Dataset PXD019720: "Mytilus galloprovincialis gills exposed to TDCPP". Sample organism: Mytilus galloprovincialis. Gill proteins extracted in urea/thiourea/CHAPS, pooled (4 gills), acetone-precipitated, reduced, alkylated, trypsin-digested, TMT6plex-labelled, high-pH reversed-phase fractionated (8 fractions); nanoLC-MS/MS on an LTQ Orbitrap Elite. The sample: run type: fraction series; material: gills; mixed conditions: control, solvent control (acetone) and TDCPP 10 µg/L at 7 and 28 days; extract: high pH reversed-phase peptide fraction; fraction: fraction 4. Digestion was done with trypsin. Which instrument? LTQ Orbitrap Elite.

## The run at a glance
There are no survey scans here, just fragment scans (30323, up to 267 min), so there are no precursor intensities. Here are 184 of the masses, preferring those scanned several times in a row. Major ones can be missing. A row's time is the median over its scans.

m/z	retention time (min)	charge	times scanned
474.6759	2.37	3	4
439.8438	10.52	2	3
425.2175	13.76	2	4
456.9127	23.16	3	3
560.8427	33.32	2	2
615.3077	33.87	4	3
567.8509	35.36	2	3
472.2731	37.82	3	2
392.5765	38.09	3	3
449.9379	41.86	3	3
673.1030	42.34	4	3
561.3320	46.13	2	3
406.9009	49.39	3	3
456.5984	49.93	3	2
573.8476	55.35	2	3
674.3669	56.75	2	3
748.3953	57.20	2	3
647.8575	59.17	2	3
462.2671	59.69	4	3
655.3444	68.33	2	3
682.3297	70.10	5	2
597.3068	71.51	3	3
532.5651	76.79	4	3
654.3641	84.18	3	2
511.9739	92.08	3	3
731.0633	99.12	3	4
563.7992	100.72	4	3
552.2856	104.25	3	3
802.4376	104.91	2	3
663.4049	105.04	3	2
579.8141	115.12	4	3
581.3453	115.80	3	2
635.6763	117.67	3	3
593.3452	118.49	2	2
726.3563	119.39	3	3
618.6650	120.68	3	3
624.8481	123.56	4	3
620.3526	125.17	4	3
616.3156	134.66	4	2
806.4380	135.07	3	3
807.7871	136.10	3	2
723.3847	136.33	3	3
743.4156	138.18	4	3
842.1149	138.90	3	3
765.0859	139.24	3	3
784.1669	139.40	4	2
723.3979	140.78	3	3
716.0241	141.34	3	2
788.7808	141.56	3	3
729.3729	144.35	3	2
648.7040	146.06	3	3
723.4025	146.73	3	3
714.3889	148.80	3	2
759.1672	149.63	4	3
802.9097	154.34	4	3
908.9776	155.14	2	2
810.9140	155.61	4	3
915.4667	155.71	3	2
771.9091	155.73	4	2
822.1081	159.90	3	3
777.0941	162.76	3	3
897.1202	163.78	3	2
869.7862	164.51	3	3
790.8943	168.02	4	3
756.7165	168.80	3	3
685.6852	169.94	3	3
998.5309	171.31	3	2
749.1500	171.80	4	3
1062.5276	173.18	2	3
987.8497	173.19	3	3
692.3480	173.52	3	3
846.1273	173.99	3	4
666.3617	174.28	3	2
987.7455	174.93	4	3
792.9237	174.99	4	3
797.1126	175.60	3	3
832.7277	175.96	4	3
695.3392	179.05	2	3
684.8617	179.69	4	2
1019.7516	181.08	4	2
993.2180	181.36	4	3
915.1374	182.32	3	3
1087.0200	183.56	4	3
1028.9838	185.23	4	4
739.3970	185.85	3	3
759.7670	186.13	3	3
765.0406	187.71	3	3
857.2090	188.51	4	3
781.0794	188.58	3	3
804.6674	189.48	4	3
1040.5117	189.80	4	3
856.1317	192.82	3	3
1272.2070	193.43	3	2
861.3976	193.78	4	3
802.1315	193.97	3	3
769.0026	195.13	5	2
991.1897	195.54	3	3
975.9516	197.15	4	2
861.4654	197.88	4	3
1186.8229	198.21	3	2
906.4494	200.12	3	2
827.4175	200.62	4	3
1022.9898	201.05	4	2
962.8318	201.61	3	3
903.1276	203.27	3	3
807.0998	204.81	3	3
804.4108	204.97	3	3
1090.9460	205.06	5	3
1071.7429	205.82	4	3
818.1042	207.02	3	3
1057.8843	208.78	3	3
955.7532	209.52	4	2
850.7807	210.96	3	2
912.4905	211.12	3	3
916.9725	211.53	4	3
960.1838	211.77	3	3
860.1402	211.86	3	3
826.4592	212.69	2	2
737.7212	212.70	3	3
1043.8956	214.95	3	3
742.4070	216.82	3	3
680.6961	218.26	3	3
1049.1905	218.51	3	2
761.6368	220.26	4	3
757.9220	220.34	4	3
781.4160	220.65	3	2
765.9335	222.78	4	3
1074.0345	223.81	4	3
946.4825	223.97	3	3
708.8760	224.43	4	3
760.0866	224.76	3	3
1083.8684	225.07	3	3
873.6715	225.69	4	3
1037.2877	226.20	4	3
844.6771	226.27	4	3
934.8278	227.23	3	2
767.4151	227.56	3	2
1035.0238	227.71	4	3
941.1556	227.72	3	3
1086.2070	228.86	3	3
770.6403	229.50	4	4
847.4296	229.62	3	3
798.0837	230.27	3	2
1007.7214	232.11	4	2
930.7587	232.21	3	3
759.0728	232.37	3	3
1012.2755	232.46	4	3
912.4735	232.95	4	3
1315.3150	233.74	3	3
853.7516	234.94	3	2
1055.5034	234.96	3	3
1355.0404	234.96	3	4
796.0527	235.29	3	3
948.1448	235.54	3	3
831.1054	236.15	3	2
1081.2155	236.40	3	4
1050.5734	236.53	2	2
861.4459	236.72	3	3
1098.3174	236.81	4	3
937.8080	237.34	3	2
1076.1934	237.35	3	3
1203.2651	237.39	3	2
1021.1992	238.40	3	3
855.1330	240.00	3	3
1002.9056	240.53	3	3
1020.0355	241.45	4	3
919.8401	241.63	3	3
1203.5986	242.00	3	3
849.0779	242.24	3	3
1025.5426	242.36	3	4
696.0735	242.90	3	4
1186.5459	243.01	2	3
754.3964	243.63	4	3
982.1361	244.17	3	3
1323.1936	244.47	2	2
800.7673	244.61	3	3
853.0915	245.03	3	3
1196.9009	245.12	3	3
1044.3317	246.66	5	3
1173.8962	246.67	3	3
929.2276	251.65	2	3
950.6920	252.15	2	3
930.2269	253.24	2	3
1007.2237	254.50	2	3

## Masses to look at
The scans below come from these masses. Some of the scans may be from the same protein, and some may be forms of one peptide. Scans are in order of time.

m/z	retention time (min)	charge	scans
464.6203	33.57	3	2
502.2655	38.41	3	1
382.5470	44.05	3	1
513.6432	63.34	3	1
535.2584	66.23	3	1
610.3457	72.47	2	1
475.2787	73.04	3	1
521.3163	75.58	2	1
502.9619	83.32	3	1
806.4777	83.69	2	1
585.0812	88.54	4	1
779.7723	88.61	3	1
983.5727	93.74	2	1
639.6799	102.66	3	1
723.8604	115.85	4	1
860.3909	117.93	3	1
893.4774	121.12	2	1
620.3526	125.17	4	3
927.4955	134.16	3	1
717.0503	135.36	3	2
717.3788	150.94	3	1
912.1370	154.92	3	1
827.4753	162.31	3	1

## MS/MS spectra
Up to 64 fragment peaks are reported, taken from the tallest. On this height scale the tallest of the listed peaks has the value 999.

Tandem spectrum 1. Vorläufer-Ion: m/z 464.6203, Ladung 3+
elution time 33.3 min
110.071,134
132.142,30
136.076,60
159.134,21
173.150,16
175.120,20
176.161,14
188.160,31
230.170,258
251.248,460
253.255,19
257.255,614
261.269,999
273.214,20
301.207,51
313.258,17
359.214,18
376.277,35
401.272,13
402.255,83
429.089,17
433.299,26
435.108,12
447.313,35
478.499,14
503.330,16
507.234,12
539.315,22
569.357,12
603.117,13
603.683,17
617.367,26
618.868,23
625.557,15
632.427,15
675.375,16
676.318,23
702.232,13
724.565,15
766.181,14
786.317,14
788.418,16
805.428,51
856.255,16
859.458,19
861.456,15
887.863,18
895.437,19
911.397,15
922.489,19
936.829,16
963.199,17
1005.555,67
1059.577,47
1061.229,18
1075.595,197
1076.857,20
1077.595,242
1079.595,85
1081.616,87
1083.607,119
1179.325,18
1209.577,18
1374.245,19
Assigned peaks: no assignments
First choice: unassigned

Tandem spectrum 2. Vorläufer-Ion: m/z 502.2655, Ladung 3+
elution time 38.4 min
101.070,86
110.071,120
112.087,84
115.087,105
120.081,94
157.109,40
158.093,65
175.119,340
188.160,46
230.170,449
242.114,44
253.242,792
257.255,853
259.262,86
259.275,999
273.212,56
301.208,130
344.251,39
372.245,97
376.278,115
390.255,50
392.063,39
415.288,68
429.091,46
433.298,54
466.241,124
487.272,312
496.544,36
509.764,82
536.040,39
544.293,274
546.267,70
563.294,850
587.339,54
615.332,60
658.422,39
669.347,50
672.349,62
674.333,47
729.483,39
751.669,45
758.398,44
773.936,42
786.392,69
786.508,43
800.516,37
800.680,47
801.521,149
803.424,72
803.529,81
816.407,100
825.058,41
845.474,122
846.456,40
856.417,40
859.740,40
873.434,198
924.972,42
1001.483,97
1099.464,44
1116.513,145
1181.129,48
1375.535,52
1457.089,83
Assigned peaks: 175.119 -> y1, 466.241 -> y4, 563.294 -> y5, 509.764 -> y10^2, 301.208 -> b1, 372.245 -> b2, 487.272 -> b3, 544.293 -> b4, 615.332 -> b5, 672.349 -> b6, 786.392 -> b7, 157.109 -> y1-H2O, 158.093 -> y1-NH3, 546.267 -> y5-NH3, 816.407 -> y7-NH3, 873.434 -> y8-NH3, 1001.483 -> y10-NH3, 1116.513 -> y11-NH3, 273.212 -> a1, 344.251 -> a2, 587.339 -> a5, 758.398 -> a7, 242.114 -> int. PGS, 112.087 -> imm. R-NH3, 120.081 -> imm. F, 230.170 -> tag ion
First choice: [TMT6plex]-AAN[Deamidated]GAGNRPGSFR (99%)

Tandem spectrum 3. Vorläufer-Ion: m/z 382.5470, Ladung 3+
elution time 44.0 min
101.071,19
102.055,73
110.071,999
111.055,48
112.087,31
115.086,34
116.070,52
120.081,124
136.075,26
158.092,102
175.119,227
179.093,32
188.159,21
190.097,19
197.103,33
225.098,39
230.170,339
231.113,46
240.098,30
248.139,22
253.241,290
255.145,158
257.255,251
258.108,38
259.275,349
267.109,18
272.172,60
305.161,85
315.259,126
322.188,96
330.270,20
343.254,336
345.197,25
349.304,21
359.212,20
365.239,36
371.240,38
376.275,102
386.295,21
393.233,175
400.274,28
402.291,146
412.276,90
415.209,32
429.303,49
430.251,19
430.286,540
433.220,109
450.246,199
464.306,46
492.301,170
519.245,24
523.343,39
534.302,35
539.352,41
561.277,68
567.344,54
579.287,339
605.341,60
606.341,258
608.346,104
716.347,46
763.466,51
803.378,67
Assigned peaks: 175.119 -> y1, 322.188 -> y2, 450.246 -> y3, 579.287 -> y4, 716.347 -> y5, 803.378 -> y6, 343.254 -> b1, 430.286 -> b2, 567.344 -> b3, 158.092 -> y1-NH3, 305.161 -> y2-NH3, 433.220 -> y3-NH3, 561.277 -> y4-H2O, 412.276 -> b2-H2O, 315.259 -> a1, 402.291 -> a2, 539.352 -> a3, 197.103 -> int. SH-CO, 225.098 -> int. SH, 240.098 -> int. EQ-H2O, 258.108 -> int. EQ, 267.109 -> int. HE, 101.071 -> imm. Q, 102.055 -> imm. E, 110.071 -> imm. H, 112.087 -> imm. R-NH3, 120.081 -> imm. F, 230.170 -> tag ion
First choice: [TMT6plex]-LSHEQFR (99%)

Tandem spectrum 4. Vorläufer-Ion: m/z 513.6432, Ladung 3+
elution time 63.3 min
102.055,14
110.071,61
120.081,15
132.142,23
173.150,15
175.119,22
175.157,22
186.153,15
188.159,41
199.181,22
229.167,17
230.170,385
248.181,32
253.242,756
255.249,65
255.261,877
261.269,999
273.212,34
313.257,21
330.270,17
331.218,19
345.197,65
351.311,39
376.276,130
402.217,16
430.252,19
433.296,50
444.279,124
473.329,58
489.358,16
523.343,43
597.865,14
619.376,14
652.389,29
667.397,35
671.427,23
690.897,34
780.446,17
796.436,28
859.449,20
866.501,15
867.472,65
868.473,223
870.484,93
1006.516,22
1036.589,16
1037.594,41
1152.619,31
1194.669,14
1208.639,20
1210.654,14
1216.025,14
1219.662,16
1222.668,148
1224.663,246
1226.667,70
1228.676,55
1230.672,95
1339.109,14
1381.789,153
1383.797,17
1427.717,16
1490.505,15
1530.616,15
Assigned peaks: 376.276 -> y1, 523.343 -> y2, 652.389 -> y3, 780.446 -> y4, 597.865 -> y6^2, 345.197 -> b1, 402.217 -> b2, 102.055 -> imm. E, 120.081 -> imm. F, 230.170 -> tag ion
First choice: [TMT6plex]-DGK[TMT6plex]QEFK[TMT6plex] (90%)

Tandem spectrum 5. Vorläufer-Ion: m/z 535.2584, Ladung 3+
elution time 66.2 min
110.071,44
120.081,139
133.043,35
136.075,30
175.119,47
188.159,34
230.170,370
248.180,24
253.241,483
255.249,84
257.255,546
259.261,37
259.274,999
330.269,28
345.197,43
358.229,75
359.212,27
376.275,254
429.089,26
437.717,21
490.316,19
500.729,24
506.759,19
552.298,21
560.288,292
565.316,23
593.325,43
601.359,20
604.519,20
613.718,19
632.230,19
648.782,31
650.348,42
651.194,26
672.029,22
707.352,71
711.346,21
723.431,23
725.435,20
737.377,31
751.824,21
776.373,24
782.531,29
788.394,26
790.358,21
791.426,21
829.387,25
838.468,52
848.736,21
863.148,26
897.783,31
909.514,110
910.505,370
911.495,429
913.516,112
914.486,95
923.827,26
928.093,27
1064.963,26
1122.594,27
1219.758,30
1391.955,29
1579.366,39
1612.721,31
Assigned peaks: 376.275 -> y1, 593.325 -> y3, 650.348 -> y4, 737.377 -> y5, 358.229 -> b1, 560.288 -> b3, 707.352 -> b4, 120.081 -> imm. F, 133.043 -> imm. C(cam), 230.170 -> tag ion
First choice: [TMT6plex]-QSDFC[Carbamidomethyl]SGGC[Carbamidomethyl]K[TMT6plex] (99%)

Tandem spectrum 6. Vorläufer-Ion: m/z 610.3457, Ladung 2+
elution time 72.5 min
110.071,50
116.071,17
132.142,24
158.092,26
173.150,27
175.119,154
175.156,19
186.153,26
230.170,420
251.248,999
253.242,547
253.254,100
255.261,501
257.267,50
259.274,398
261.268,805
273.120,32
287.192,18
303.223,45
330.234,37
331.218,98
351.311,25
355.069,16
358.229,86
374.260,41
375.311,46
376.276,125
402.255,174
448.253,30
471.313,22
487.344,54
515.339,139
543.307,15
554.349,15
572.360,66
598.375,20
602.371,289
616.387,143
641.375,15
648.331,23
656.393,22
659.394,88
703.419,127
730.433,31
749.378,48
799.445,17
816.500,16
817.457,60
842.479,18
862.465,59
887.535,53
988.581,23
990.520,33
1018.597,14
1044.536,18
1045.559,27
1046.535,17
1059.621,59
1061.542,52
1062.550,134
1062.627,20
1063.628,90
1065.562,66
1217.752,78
Assigned peaks: 175.119 -> y1, 648.331 -> y6, 749.378 -> y7, 862.465 -> y8, 358.229 -> b1, 471.313 -> b2, 572.360 -> b3, 659.394 -> b4, 730.433 -> b5, 817.457 -> b6, 158.092 -> y1-NH3, 273.120 -> y2-NH3, 554.349 -> b3-H2O, 641.375 -> b4-H2O, 799.445 -> b6-H2O, 330.234 -> a1, 230.170 -> tag ion
First choice: [TMT6plex]-QLTSASLDR (90%)

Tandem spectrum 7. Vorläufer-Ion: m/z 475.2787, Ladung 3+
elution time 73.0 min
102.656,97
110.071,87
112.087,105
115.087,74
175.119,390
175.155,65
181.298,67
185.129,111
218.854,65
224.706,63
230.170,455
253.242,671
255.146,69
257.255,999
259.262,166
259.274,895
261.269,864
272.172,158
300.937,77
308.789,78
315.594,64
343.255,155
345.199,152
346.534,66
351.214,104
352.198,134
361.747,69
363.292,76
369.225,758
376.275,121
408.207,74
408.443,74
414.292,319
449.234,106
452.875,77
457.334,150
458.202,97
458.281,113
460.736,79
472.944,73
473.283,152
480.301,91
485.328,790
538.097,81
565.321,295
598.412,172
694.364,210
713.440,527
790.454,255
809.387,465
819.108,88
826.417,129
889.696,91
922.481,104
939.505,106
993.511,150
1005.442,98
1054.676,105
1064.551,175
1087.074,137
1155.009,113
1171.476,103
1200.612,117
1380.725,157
Assigned peaks: 175.119 -> y1, 272.172 -> y2, 369.225 -> y3, 826.417 -> y7, 939.505 -> y8, 343.255 -> b1, 414.292 -> b2, 485.328 -> b3, 598.412 -> b4, 713.440 -> b5, 255.146 -> y2-NH3, 351.214 -> y3-H2O, 352.198 -> y3-NH3, 565.321 -> y5-NH3, 694.364 -> y6-NH3, 809.387 -> y7-NH3, 922.481 -> y8-NH3, 993.511 -> y9-NH3, 1064.551 -> y10-NH3, 457.334 -> a3, 185.129 -> int. AI, 458.202 -> int. DEGR, 112.087 -> imm. R-NH3, 230.170 -> tag ion
First choice: [TMT6plex]-LAAIDEGRPPR (99%)

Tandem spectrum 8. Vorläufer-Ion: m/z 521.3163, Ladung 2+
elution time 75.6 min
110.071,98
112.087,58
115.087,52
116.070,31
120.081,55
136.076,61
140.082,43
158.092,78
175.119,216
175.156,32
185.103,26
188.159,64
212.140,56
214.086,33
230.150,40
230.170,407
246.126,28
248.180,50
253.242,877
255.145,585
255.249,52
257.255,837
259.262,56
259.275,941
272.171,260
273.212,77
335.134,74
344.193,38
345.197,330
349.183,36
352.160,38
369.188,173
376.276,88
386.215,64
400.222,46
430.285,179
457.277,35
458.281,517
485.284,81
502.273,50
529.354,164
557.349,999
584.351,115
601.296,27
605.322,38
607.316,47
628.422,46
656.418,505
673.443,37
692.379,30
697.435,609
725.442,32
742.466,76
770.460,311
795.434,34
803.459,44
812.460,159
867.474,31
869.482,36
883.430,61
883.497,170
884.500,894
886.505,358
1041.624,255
Assigned peaks: 175.119 -> y1, 272.171 -> y2, 386.215 -> y3, 485.284 -> y4, 584.351 -> y5, 697.435 -> y6, 345.197 -> b1, 458.281 -> b2, 557.349 -> b3, 656.418 -> b4, 770.460 -> b5, 158.092 -> y1-NH3, 255.145 -> y2-NH3, 369.188 -> y3-NH3, 430.285 -> a2, 529.354 -> a3, 628.422 -> a4, 742.466 -> a5, 1041.624 -> parent, 112.087 -> imm. R-NH3, 230.170 -> tag ion
First choice: [TMT6plex]-DLVVNPR (99%)

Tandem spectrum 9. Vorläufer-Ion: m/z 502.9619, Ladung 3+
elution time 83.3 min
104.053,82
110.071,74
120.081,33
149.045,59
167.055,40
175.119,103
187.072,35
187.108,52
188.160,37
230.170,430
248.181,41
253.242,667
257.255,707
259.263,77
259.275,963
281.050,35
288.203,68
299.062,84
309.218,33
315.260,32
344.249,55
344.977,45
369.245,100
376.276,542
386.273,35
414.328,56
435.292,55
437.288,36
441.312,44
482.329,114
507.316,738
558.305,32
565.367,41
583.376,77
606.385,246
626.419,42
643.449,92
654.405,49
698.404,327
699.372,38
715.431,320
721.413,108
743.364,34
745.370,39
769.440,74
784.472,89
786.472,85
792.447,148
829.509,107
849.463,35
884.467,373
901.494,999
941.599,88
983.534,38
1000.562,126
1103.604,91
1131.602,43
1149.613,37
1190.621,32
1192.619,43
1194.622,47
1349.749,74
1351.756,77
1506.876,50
Assigned peaks: 376.276 -> y1, 507.316 -> y2, 606.385 -> y3, 721.413 -> y4, 792.447 -> y5, 386.273 -> b1, 715.431 -> b4, 786.472 -> b5, 901.494 -> b6, 1000.562 -> b7, 1131.602 -> b8, 1103.604 -> y8-H2O, 482.329 -> b2-NH3, 583.376 -> b3-NH3, 698.404 -> b4-NH3, 769.440 -> b5-NH3, 884.467 -> b6-NH3, 983.534 -> b7-NH3, 1506.876 -> parent, 187.072 -> int. DA, 104.053 -> imm. M, 230.170 -> tag ion
First choice: [TMT6plex]-RLTDADVMK[TMT6plex] (99%)

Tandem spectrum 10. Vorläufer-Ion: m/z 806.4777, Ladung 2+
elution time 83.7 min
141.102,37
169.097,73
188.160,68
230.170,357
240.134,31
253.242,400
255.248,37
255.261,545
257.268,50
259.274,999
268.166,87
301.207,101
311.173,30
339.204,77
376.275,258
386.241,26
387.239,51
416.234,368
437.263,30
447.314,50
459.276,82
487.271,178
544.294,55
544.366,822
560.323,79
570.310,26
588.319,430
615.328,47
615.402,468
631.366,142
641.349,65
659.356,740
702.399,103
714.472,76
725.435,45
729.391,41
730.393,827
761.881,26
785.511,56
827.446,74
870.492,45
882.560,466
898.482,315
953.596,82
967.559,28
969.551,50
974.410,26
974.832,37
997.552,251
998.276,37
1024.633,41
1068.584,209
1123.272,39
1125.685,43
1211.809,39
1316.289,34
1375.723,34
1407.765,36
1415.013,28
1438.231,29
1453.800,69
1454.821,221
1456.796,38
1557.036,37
Assigned peaks: 376.275 -> y1, 447.314 -> y2, 544.366 -> y3, 615.402 -> y4, 714.472 -> y5, 785.511 -> y6, 882.560 -> y7, 953.596 -> y8, 1024.633 -> y9, 1125.685 -> y10, 301.207 -> b1, 416.234 -> b2, 487.271 -> b3, 588.319 -> b4, 659.356 -> b5, 730.393 -> b6, 827.446 -> b7, 898.482 -> b8, 997.552 -> b9, 1068.584 -> b10, 570.310 -> b4-H2O, 641.349 -> b5-H2O, 459.276 -> a3, 560.323 -> a4, 631.366 -> a5, 702.399 -> a6, 870.492 -> a8, 969.551 -> a9, 141.102 -> int. AP-CO, 169.097 -> int. AP, 240.134 -> int. AAP, 268.166 -> int. PAV, 311.173 -> int. AAPA, 339.204 -> int. APAV, 230.170 -> tag ion
First choice: [TMT6plex]-ADATAAPAVAPAK[TMT6plex] (99%)

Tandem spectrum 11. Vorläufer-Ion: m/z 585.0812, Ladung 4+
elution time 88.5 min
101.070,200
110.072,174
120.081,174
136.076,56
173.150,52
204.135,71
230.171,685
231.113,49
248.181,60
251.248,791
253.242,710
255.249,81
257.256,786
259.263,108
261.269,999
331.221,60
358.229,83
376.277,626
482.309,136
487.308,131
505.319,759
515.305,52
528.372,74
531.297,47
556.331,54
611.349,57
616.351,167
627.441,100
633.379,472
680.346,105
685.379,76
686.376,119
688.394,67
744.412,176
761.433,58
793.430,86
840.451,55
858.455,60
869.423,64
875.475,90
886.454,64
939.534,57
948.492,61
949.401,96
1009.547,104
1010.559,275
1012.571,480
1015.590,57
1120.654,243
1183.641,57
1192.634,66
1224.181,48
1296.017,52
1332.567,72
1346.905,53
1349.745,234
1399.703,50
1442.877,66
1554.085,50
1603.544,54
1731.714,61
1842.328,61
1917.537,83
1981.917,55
Assigned peaks: 376.277 -> y1, 505.319 -> y2, 633.379 -> y3, 761.433 -> y4, 875.475 -> y5, 1120.654 -> b5, 611.349 -> b6^2, 1349.745 -> b7, 487.308 -> y2-H2O, 616.351 -> y3-NH3, 744.412 -> y4-NH3, 858.455 -> y5-NH3, 331.221 -> a1, 101.070 -> imm. Q, 120.081 -> imm. F, 230.171 -> tag ion
First choice: [TMT6plex]-EK[TMT6plex]EFQTQLNQQEK[TMT6plex] (99%)

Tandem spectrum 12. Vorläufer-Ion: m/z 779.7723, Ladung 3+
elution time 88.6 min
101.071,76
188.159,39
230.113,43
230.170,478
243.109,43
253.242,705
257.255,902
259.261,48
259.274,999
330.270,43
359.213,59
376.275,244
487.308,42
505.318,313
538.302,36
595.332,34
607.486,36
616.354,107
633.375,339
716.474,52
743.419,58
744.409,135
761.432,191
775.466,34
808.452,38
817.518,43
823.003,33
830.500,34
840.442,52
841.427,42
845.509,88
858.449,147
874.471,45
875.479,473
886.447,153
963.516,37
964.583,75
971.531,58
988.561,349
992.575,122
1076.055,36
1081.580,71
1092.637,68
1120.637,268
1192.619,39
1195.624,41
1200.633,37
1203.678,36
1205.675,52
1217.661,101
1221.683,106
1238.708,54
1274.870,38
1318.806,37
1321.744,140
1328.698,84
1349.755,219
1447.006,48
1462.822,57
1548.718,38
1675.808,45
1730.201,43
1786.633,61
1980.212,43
Same neutral mass as scan 11, in a different charge state and at about the same time. The peaks in common include that scan's b5, b7, y1, y2, y3, y4 and y5.
Assigned peaks: 376.275 -> y1, 505.318 -> y2, 633.375 -> y3, 761.432 -> y4, 875.479 -> y5, 988.561 -> y6, 1217.661 -> y8, 359.213 -> b1, 716.474 -> b2, 845.509 -> b3, 992.575 -> b4, 1120.637 -> b5, 1221.683 -> b6, 1349.755 -> b7, 1462.822 -> b8, 487.308 -> y2-H2O, 616.354 -> y3-NH3, 743.419 -> y4-H2O, 744.409 -> y4-NH3, 858.449 -> y5-NH3, 971.531 -> y6-NH3, 1200.633 -> y8-NH3, 1328.698 -> y9-NH3, 1203.678 -> b6-H2O, 817.518 -> a3, 964.583 -> a4, 1092.637 -> a5, 1321.744 -> a7, 230.113 -> int. QT, 243.109 -> int. NQ, 101.071 -> imm. Q, 230.170 -> tag ion
First choice: [TMT6plex]-EK[TMT6plex]EFQTQLNQQEK[TMT6plex] (99%)

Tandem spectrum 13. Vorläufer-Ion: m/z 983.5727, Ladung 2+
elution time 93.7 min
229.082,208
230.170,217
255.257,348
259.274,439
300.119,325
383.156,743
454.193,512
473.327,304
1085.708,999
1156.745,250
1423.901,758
Assigned peaks: 473.327 -> y2, 1085.708 -> y6, 1156.745 -> y7, 1423.901 -> y10, 229.082 -> b2, 300.119 -> b3, 383.156 -> b4-H2O, 454.193 -> b5-H2O, 230.170 -> tag ion
First choice: [Acetyl]-ADATAAPAVAPAK[TMT6plex]SPK[TMT6plex] (90%)

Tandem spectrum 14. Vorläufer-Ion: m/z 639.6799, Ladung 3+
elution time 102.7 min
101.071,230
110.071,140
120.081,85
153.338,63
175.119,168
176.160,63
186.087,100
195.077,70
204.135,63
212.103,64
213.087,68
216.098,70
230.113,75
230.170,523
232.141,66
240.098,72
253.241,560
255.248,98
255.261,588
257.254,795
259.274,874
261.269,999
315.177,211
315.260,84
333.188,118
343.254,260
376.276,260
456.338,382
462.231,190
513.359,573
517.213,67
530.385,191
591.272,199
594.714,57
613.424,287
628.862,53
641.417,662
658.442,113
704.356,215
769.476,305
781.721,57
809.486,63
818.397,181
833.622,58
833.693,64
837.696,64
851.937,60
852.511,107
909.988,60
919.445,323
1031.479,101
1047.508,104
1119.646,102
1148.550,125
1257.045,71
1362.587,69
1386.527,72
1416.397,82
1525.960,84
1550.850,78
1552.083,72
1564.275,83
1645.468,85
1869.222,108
Assigned peaks: 175.119 -> y1, 232.141 -> y2, 333.188 -> y3, 462.231 -> y4, 591.272 -> y5, 704.356 -> y6, 818.397 -> y7, 919.445 -> y8, 1047.508 -> y9, 1148.550 -> y10, 343.254 -> b1, 456.338 -> b2, 513.359 -> b3, 641.417 -> b4, 769.476 -> b5, 315.177 -> y3-H2O, 852.511 -> b6-H2O, 315.260 -> a1, 613.424 -> a4, 101.071 -> imm. Q, 230.170 -> tag ion
First choice: [TMT6plex]-ILGQQTQTNLEETGR (99%)

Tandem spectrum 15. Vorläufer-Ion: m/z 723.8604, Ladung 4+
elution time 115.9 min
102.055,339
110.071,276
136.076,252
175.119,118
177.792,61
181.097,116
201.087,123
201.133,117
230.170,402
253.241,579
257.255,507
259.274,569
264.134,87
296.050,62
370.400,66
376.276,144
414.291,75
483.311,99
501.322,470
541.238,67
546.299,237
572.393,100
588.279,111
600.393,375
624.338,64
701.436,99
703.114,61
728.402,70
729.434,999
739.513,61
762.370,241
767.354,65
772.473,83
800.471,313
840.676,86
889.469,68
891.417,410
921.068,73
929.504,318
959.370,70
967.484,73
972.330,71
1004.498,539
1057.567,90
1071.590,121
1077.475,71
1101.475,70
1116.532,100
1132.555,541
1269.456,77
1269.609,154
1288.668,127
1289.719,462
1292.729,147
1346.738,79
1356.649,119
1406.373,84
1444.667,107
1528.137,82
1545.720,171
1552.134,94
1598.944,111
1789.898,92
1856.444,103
Assigned peaks: 175.119 -> y1, 546.299 -> y5, 762.370 -> y7, 891.417 -> y8, 1004.498 -> y9, 1132.555 -> y10, 1269.609 -> y11, 1356.649 -> y12, 414.291 -> b2, 501.322 -> b3, 600.393 -> b4, 729.434 -> b5, 800.471 -> b6, 929.504 -> b7, 1057.567 -> b8, 483.311 -> b3-H2O, 572.393 -> a4, 701.436 -> a5, 772.473 -> a6, 201.087 -> int. EA, 102.055 -> imm. E, 110.071 -> imm. H, 136.076 -> imm. Y, 230.170 -> tag ion
First choice: [TMT6plex]-ALSVEAEQYQTSSHQLESEGSNLR (99%)

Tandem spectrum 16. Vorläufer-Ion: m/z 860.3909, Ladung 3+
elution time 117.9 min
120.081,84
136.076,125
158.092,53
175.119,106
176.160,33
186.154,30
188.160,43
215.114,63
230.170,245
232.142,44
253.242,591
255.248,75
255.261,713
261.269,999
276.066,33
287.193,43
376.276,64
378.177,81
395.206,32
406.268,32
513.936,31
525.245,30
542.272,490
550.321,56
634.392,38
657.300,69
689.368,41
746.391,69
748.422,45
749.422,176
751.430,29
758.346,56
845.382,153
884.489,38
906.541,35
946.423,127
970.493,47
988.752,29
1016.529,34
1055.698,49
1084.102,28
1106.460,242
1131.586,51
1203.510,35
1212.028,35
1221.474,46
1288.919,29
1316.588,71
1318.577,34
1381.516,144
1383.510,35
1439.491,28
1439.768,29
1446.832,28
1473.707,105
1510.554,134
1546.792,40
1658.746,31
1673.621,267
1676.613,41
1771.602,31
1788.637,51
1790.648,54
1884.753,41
Assigned peaks: 175.119 -> y1, 232.142 -> y2, 395.206 -> y3, 542.272 -> y4, 657.300 -> y5, 758.346 -> y6, 845.382 -> y7, 946.423 -> y8, 1106.460 -> y9, 1221.474 -> y10, 1381.516 -> y11, 1510.554 -> y12, 1673.621 -> y13, 1788.637 -> y14, 287.193 -> b1, 906.541 -> b4, 1473.707 -> b8, 158.092 -> y1-NH3, 215.114 -> y2-NH3, 378.177 -> y3-NH3, 525.245 -> y4-NH3, 1771.602 -> y14-NH3, 406.268 -> a2, 120.081 -> imm. F, 136.076 -> imm. Y, 230.170 -> tag ion
First choice: [TMT6plex]-GFK[TMT6plex]DYEC[Carbamidomethyl]DC[Carbamidomethyl]TSTDFYGR (99%)

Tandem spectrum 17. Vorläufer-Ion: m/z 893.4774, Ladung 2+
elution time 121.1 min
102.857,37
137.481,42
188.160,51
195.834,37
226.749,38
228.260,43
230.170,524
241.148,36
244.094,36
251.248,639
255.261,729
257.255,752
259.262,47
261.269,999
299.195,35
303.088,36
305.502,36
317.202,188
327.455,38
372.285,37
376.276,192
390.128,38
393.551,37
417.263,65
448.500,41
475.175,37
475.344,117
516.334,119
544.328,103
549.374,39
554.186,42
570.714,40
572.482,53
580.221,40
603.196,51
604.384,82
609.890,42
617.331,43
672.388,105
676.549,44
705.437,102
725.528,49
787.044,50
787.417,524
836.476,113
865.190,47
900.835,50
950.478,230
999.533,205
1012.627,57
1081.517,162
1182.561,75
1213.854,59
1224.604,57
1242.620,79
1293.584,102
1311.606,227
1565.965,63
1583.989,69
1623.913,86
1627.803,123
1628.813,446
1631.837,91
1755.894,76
Assigned peaks: 376.276 -> y1, 475.344 -> y2, 604.384 -> y3, 705.437 -> y4, 836.476 -> y5, 999.533 -> y6, 1242.620 -> y8, 317.202 -> b1, 544.328 -> b3, 672.388 -> b4, 787.417 -> b5, 950.478 -> b6, 1081.517 -> b7, 1182.561 -> b8, 1311.606 -> b9, 1224.604 -> y8-H2O, 1293.584 -> b9-H2O, 417.263 -> a2, 516.334 -> a3, 230.170 -> tag ion
First choice: [TMT6plex]-SQVQDYMTEVK[TMT6plex] (99%)

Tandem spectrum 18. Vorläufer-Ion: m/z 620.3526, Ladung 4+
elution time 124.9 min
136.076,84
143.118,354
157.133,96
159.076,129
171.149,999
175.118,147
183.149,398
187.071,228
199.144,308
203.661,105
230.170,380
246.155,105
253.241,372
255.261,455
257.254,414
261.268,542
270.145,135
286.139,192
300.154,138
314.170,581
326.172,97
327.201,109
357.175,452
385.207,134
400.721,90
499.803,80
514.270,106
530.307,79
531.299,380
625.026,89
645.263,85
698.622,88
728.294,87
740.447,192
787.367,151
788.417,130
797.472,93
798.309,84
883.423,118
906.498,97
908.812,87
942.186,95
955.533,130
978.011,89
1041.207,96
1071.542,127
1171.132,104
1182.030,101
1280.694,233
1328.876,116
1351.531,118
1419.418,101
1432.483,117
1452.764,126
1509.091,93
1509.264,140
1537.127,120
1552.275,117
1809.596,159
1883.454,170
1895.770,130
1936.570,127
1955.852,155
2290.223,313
Assigned peaks: 175.118 -> y1, 246.155 -> y2, 531.299 -> y4, 1071.542 -> y10, 199.144 -> b2, 314.170 -> b3, 385.207 -> b4, 514.270 -> y4-NH3, 787.367 -> y7-NH3, 171.149 -> a2, 286.139 -> int. VDA, 300.154 -> int. DAL, 326.172 -> int. PID, 357.175 -> int. DALG, 740.447 -> int. PIDGK[TMT6plex], 797.472 -> int. PIDGK[TMT6plex]G, 230.170 -> tag ion
First choice: VVDALGIPIDGK[TMT6plex]GPLGTDERAR (90%)

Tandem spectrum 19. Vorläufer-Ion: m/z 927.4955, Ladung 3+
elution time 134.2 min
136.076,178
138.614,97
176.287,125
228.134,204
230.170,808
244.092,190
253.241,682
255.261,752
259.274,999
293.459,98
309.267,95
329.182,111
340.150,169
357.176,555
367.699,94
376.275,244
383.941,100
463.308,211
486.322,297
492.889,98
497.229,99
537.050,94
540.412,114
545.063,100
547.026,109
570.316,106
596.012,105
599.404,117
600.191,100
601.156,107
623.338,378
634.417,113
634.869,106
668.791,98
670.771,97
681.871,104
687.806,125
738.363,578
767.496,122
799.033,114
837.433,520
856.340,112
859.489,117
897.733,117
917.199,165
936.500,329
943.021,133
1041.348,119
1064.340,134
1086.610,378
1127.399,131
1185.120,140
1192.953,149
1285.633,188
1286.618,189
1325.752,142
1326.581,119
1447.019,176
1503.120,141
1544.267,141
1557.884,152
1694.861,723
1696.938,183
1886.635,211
Assigned peaks: 376.275 -> y1, 463.308 -> y2, 623.338 -> y3, 738.363 -> y4, 837.433 -> y5, 936.500 -> y6, 1285.633 -> y9, 1694.861 -> y13, 228.134 -> b2, 357.176 -> b3, 1086.610 -> b8, 340.150 -> b3-NH3, 329.182 -> a3, 486.322 -> int. GAK[TMT6plex], 599.404 -> int. IGAK[TMT6plex], 136.076 -> imm. Y, 230.170 -> tag ion
First choice: LNEMIGAK[TMT6plex]PLAQGEYVVDC[Carbamidomethyl]SK[TMT6plex] (99%)

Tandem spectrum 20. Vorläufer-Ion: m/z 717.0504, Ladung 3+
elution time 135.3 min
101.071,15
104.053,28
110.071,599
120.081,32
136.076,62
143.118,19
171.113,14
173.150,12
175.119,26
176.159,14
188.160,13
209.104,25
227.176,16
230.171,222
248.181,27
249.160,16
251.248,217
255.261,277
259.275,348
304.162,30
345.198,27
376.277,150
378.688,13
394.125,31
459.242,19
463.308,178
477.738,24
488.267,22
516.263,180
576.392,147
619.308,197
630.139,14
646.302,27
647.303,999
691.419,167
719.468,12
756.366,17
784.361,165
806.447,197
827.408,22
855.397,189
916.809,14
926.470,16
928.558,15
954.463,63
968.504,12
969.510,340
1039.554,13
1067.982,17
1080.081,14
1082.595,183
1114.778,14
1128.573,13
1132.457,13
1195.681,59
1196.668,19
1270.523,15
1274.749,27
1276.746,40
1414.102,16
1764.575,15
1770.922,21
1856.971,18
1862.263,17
Assigned peaks: 376.277 -> y1, 463.308 -> y2, 576.392 -> y3, 691.419 -> y4, 806.447 -> y5, 969.510 -> y6, 1082.595 -> y7, 1195.681 -> y8, 345.198 -> b1, 459.242 -> b2, 516.263 -> b3, 647.303 -> b4, 784.361 -> b5, 855.397 -> b6, 954.463 -> b7, 477.738 -> b7^2, 1276.746 -> y9-H2O, 488.267 -> a3, 619.308 -> a4, 756.366 -> a5, 827.408 -> a6, 926.470 -> a7, 143.118 -> int. AV-CO, 171.113 -> int. AV, 209.104 -> int. HA, 227.176 -> int. II, 394.125 -> int. YDD, 104.053 -> imm. M, 110.071 -> imm. H, 136.076 -> imm. Y, 230.171 -> tag ion
First choice: [TMT6plex]-DNGMHAVIIYDDLSK[TMT6plex] (99%)

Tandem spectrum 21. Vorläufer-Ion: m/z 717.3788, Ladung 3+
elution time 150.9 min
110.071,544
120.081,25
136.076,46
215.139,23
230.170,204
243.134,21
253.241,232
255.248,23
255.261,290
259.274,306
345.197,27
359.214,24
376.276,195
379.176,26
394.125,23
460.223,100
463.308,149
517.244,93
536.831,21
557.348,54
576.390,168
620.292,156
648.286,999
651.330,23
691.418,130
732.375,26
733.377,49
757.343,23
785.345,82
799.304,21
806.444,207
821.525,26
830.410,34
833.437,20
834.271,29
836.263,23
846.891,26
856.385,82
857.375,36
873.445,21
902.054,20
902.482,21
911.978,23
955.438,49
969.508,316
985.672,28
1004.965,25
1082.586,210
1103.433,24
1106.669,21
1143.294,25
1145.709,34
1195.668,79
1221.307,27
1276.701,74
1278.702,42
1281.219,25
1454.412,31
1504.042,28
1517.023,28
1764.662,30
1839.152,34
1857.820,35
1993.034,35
Compared with scan 20, the neutral mass is about 0.99 Da heavier. Recurring here: scan 20's y1, y2, y3, y4, y5, y6, y7 and y8. Moved by the same mass: scan 20's b2 to 460.223, b3 to 517.244, b4 to 648.286, b5 to 785.345, b6 to 856.385.
Assigned peaks: 376.276 -> y1, 463.308 -> y2, 576.390 -> y3, 691.418 -> y4, 806.444 -> y5, 969.508 -> y6, 1082.586 -> y7, 1195.668 -> y8, 345.197 -> b1, 460.223 -> b2, 517.244 -> b3, 648.286 -> b4, 785.345 -> b5, 856.385 -> b6, 955.438 -> b7, 620.292 -> a4, 394.125 -> int. YDD, 110.071 -> imm. H, 136.076 -> imm. Y, 230.170 -> tag ion
First choice: [TMT6plex]-DN[Deamidated]GMHAVIIYDDLSK[TMT6plex] (99%)

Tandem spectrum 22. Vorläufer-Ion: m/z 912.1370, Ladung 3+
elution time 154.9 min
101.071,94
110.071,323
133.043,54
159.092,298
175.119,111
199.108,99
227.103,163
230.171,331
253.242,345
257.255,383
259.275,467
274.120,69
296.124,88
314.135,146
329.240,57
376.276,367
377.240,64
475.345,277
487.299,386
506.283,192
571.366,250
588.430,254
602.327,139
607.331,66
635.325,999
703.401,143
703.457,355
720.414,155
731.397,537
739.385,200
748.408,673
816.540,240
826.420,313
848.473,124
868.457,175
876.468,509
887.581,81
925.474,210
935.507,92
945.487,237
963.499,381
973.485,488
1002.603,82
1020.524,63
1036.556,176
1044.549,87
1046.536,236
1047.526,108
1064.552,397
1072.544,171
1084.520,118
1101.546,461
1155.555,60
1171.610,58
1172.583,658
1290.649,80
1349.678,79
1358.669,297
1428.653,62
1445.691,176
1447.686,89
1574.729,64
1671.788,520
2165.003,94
Assigned peaks: 376.276 -> y1, 475.345 -> y2, 588.430 -> y3, 703.457 -> y4, 816.540 -> y5, 887.581 -> y6, 1002.603 -> y7, 329.240 -> b1, 571.366 -> b3, 731.397 -> b4, 868.457 -> b5, 925.474 -> b6, 1072.544 -> b7, 1171.610 -> b8, 703.401 -> a4, 1044.549 -> a7, 101.071 -> imm. Q, 110.071 -> imm. H, 133.043 -> imm. C(cam), 230.171 -> tag ion
First choice: [TMT6plex]-VLEC[Carbamidomethyl]HGFVC[Carbamidomethyl]ASDQDALDIVK[TMT6plex] (99%)
Likely co-fragmented peptide: [TMT6plex]-FEEIQSTPESWAQFSHDNVVR, charge 3, m/z 912.45; its peaks: 175.119 -> y1, 487.299 -> y4, 506.283 -> b2, 602.327 -> y5, 635.325 -> b3, 739.385 -> y6, 748.408 -> b4, 826.420 -> y7, 876.468 -> b5, 963.499 -> b6, 973.485 -> y8, 1064.552 -> b7, 1101.546 -> y9, 1172.583 -> y10, 1290.649 -> b9, 1358.669 -> y11, 1445.691 -> y12, 1574.729 -> y13, 1671.788 -> y14

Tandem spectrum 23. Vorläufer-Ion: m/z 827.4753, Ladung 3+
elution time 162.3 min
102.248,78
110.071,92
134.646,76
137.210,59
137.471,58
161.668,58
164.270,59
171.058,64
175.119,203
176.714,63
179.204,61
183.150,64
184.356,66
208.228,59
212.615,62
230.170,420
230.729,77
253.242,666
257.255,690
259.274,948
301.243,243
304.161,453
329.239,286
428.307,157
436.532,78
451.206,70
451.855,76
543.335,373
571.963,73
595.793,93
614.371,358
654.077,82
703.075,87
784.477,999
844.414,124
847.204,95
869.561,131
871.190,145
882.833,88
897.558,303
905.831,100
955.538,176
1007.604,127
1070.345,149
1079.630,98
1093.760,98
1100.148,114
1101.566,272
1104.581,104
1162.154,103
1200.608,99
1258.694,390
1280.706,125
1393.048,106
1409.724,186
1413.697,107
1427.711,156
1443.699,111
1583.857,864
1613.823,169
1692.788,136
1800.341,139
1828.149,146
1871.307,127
Assigned peaks: 175.119 -> y1, 304.161 -> y2, 844.414 -> y8, 1258.694 -> y10, 1583.857 -> y13, 329.239 -> b1, 428.307 -> b2, 543.335 -> b3, 614.371 -> b4, 784.477 -> b6, 897.558 -> b7, 301.243 -> a1, 869.561 -> a7, 230.170 -> tag ion
First choice: [TMT6plex]-VVDALGIPIDGK[TMT6plex]GPLGTDER (99%)

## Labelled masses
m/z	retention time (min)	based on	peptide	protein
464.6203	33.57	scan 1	unknown	-
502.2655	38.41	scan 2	[TMT6plex]-AAN[Deamidated]GAGNRPGSFR	PID domain-containing protein (A0A8B6CF89)
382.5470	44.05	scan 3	[TMT6plex]-LSHEQFR	non-specific serine/threonine protein kinase (A0A8B6E3P0)
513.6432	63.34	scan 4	[TMT6plex]-DGK[TMT6plex]QEFK[TMT6plex]	Protein transport protein SEC23 (A0A8B6BZ28)
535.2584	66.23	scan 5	[TMT6plex]-QSDFC[Carbamidomethyl]SGGC[Carbamidomethyl]K[TMT6plex]	Cathepsin D (A0A8B6D4C8)
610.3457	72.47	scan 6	[TMT6plex]-QLTSASLDR	Fused (A0A8B6E5F5)
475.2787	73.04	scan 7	[TMT6plex]-LAAIDEGRPPR	protein kinase C (A0A8B6EHI5)
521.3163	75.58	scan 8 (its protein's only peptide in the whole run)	[TMT6plex]-DLVVNPR	Uncharacterized protein (A0A8B6FP06) (rests on one peptide)
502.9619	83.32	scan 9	[TMT6plex]-RLTDADVMK[TMT6plex]	ATP synthase subunit alpha (A0A8B6CRC1)
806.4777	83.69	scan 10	[TMT6plex]-ADATAAPAVAPAK[TMT6plex]	Histone H1/5 (A0A8B6HL96)
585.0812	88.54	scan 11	[TMT6plex]-EK[TMT6plex]EFQTQLNQQEK[TMT6plex]	Fused (A0A8B6E5F5)
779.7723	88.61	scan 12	[TMT6plex]-EK[TMT6plex]EFQTQLNQQEK[TMT6plex]	Fused (A0A8B6E5F5)
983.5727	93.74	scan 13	[Acetyl]-ADATAAPAVAPAK[TMT6plex]SPK[TMT6plex]	Histone H1/5 (A0A8B6HL96)
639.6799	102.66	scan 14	[TMT6plex]-ILGQQTQTNLEETGR	ATP synthase subunit alpha (A0A8B6CRC1)
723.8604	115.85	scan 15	[TMT6plex]-ALSVEAEQYQTSSHQLESEGSNLR	Fused (A0A8B6E5F5)
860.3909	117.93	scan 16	[TMT6plex]-GFK[TMT6plex]DYEC[Carbamidomethyl]DC[Carbamidomethyl]TSTDFYGR	prostaglandin-endoperoxide synthase (A0A8B6H908)
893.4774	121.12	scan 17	[TMT6plex]-SQVQDYMTEVK[TMT6plex]	Fused (A0A8B6E5F5)
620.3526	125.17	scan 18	VVDALGIPIDGK[TMT6plex]GPLGTDERAR	ATP synthase subunit alpha (A0A8B6CRC1)
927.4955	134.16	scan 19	LNEMIGAK[TMT6plex]PLAQGEYVVDC[Carbamidomethyl]SK[TMT6plex]	Cathepsin D (A0A8B6D4C8)
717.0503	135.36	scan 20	[TMT6plex]-DNGMHAVIIYDDLSK[TMT6plex]	ATP synthase subunit alpha (A0A8B6CRC1)
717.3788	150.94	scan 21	[TMT6plex]-DN[Deamidated]GMHAVIIYDDLSK[TMT6plex]	ATP synthase subunit alpha (A0A8B6CRC1)
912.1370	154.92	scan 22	[TMT6plex]-VLEC[Carbamidomethyl]HGFVC[Carbamidomethyl]ASDQDALDIVK[TMT6plex]	PID domain-containing protein (A0A8B6CF89)
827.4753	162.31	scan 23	[TMT6plex]-VVDALGIPIDGK[TMT6plex]GPLGTDER	ATP synthase subunit alpha (A0A8B6CRC1)

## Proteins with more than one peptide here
- Scans 2 and 22: 2 peptides of PID domain-containing protein (MGAL_10B082430, A0A8B6CF89). These scans cover residues 137-156 and 180-192 of its 686 residues.
- Scans 5 and 19: 2 peptides of Cathepsin D (MGAL_10B023626, A0A8B6D4C8). These scans cover residues 262-271 and 291-311 of its 399 residues.
- Scans 6, 11, 12, 15 and 17: 4 peptides of Fused (MGAL_10B022898, A0A8B6E5F5). These scans cover residues 916-926, 948-971, 1057-1065 and 1105-1117 of its 1267 residues.
- Scans 9, 14, 18, 20, 21 and 23: 5 peptides of ATP synthase subunit alpha (MGAL_10B056553, A0A8B6CRC1). These scans cover residues 57-71, 148-169, 260-268 and 300-314 of its 551 residues.
- Scans 10 and 13: 2 peptides of Histone H1/5 (MGAL_10B020906, A0A8B6HL96). These scans cover residues 2-17 of its 192 residues.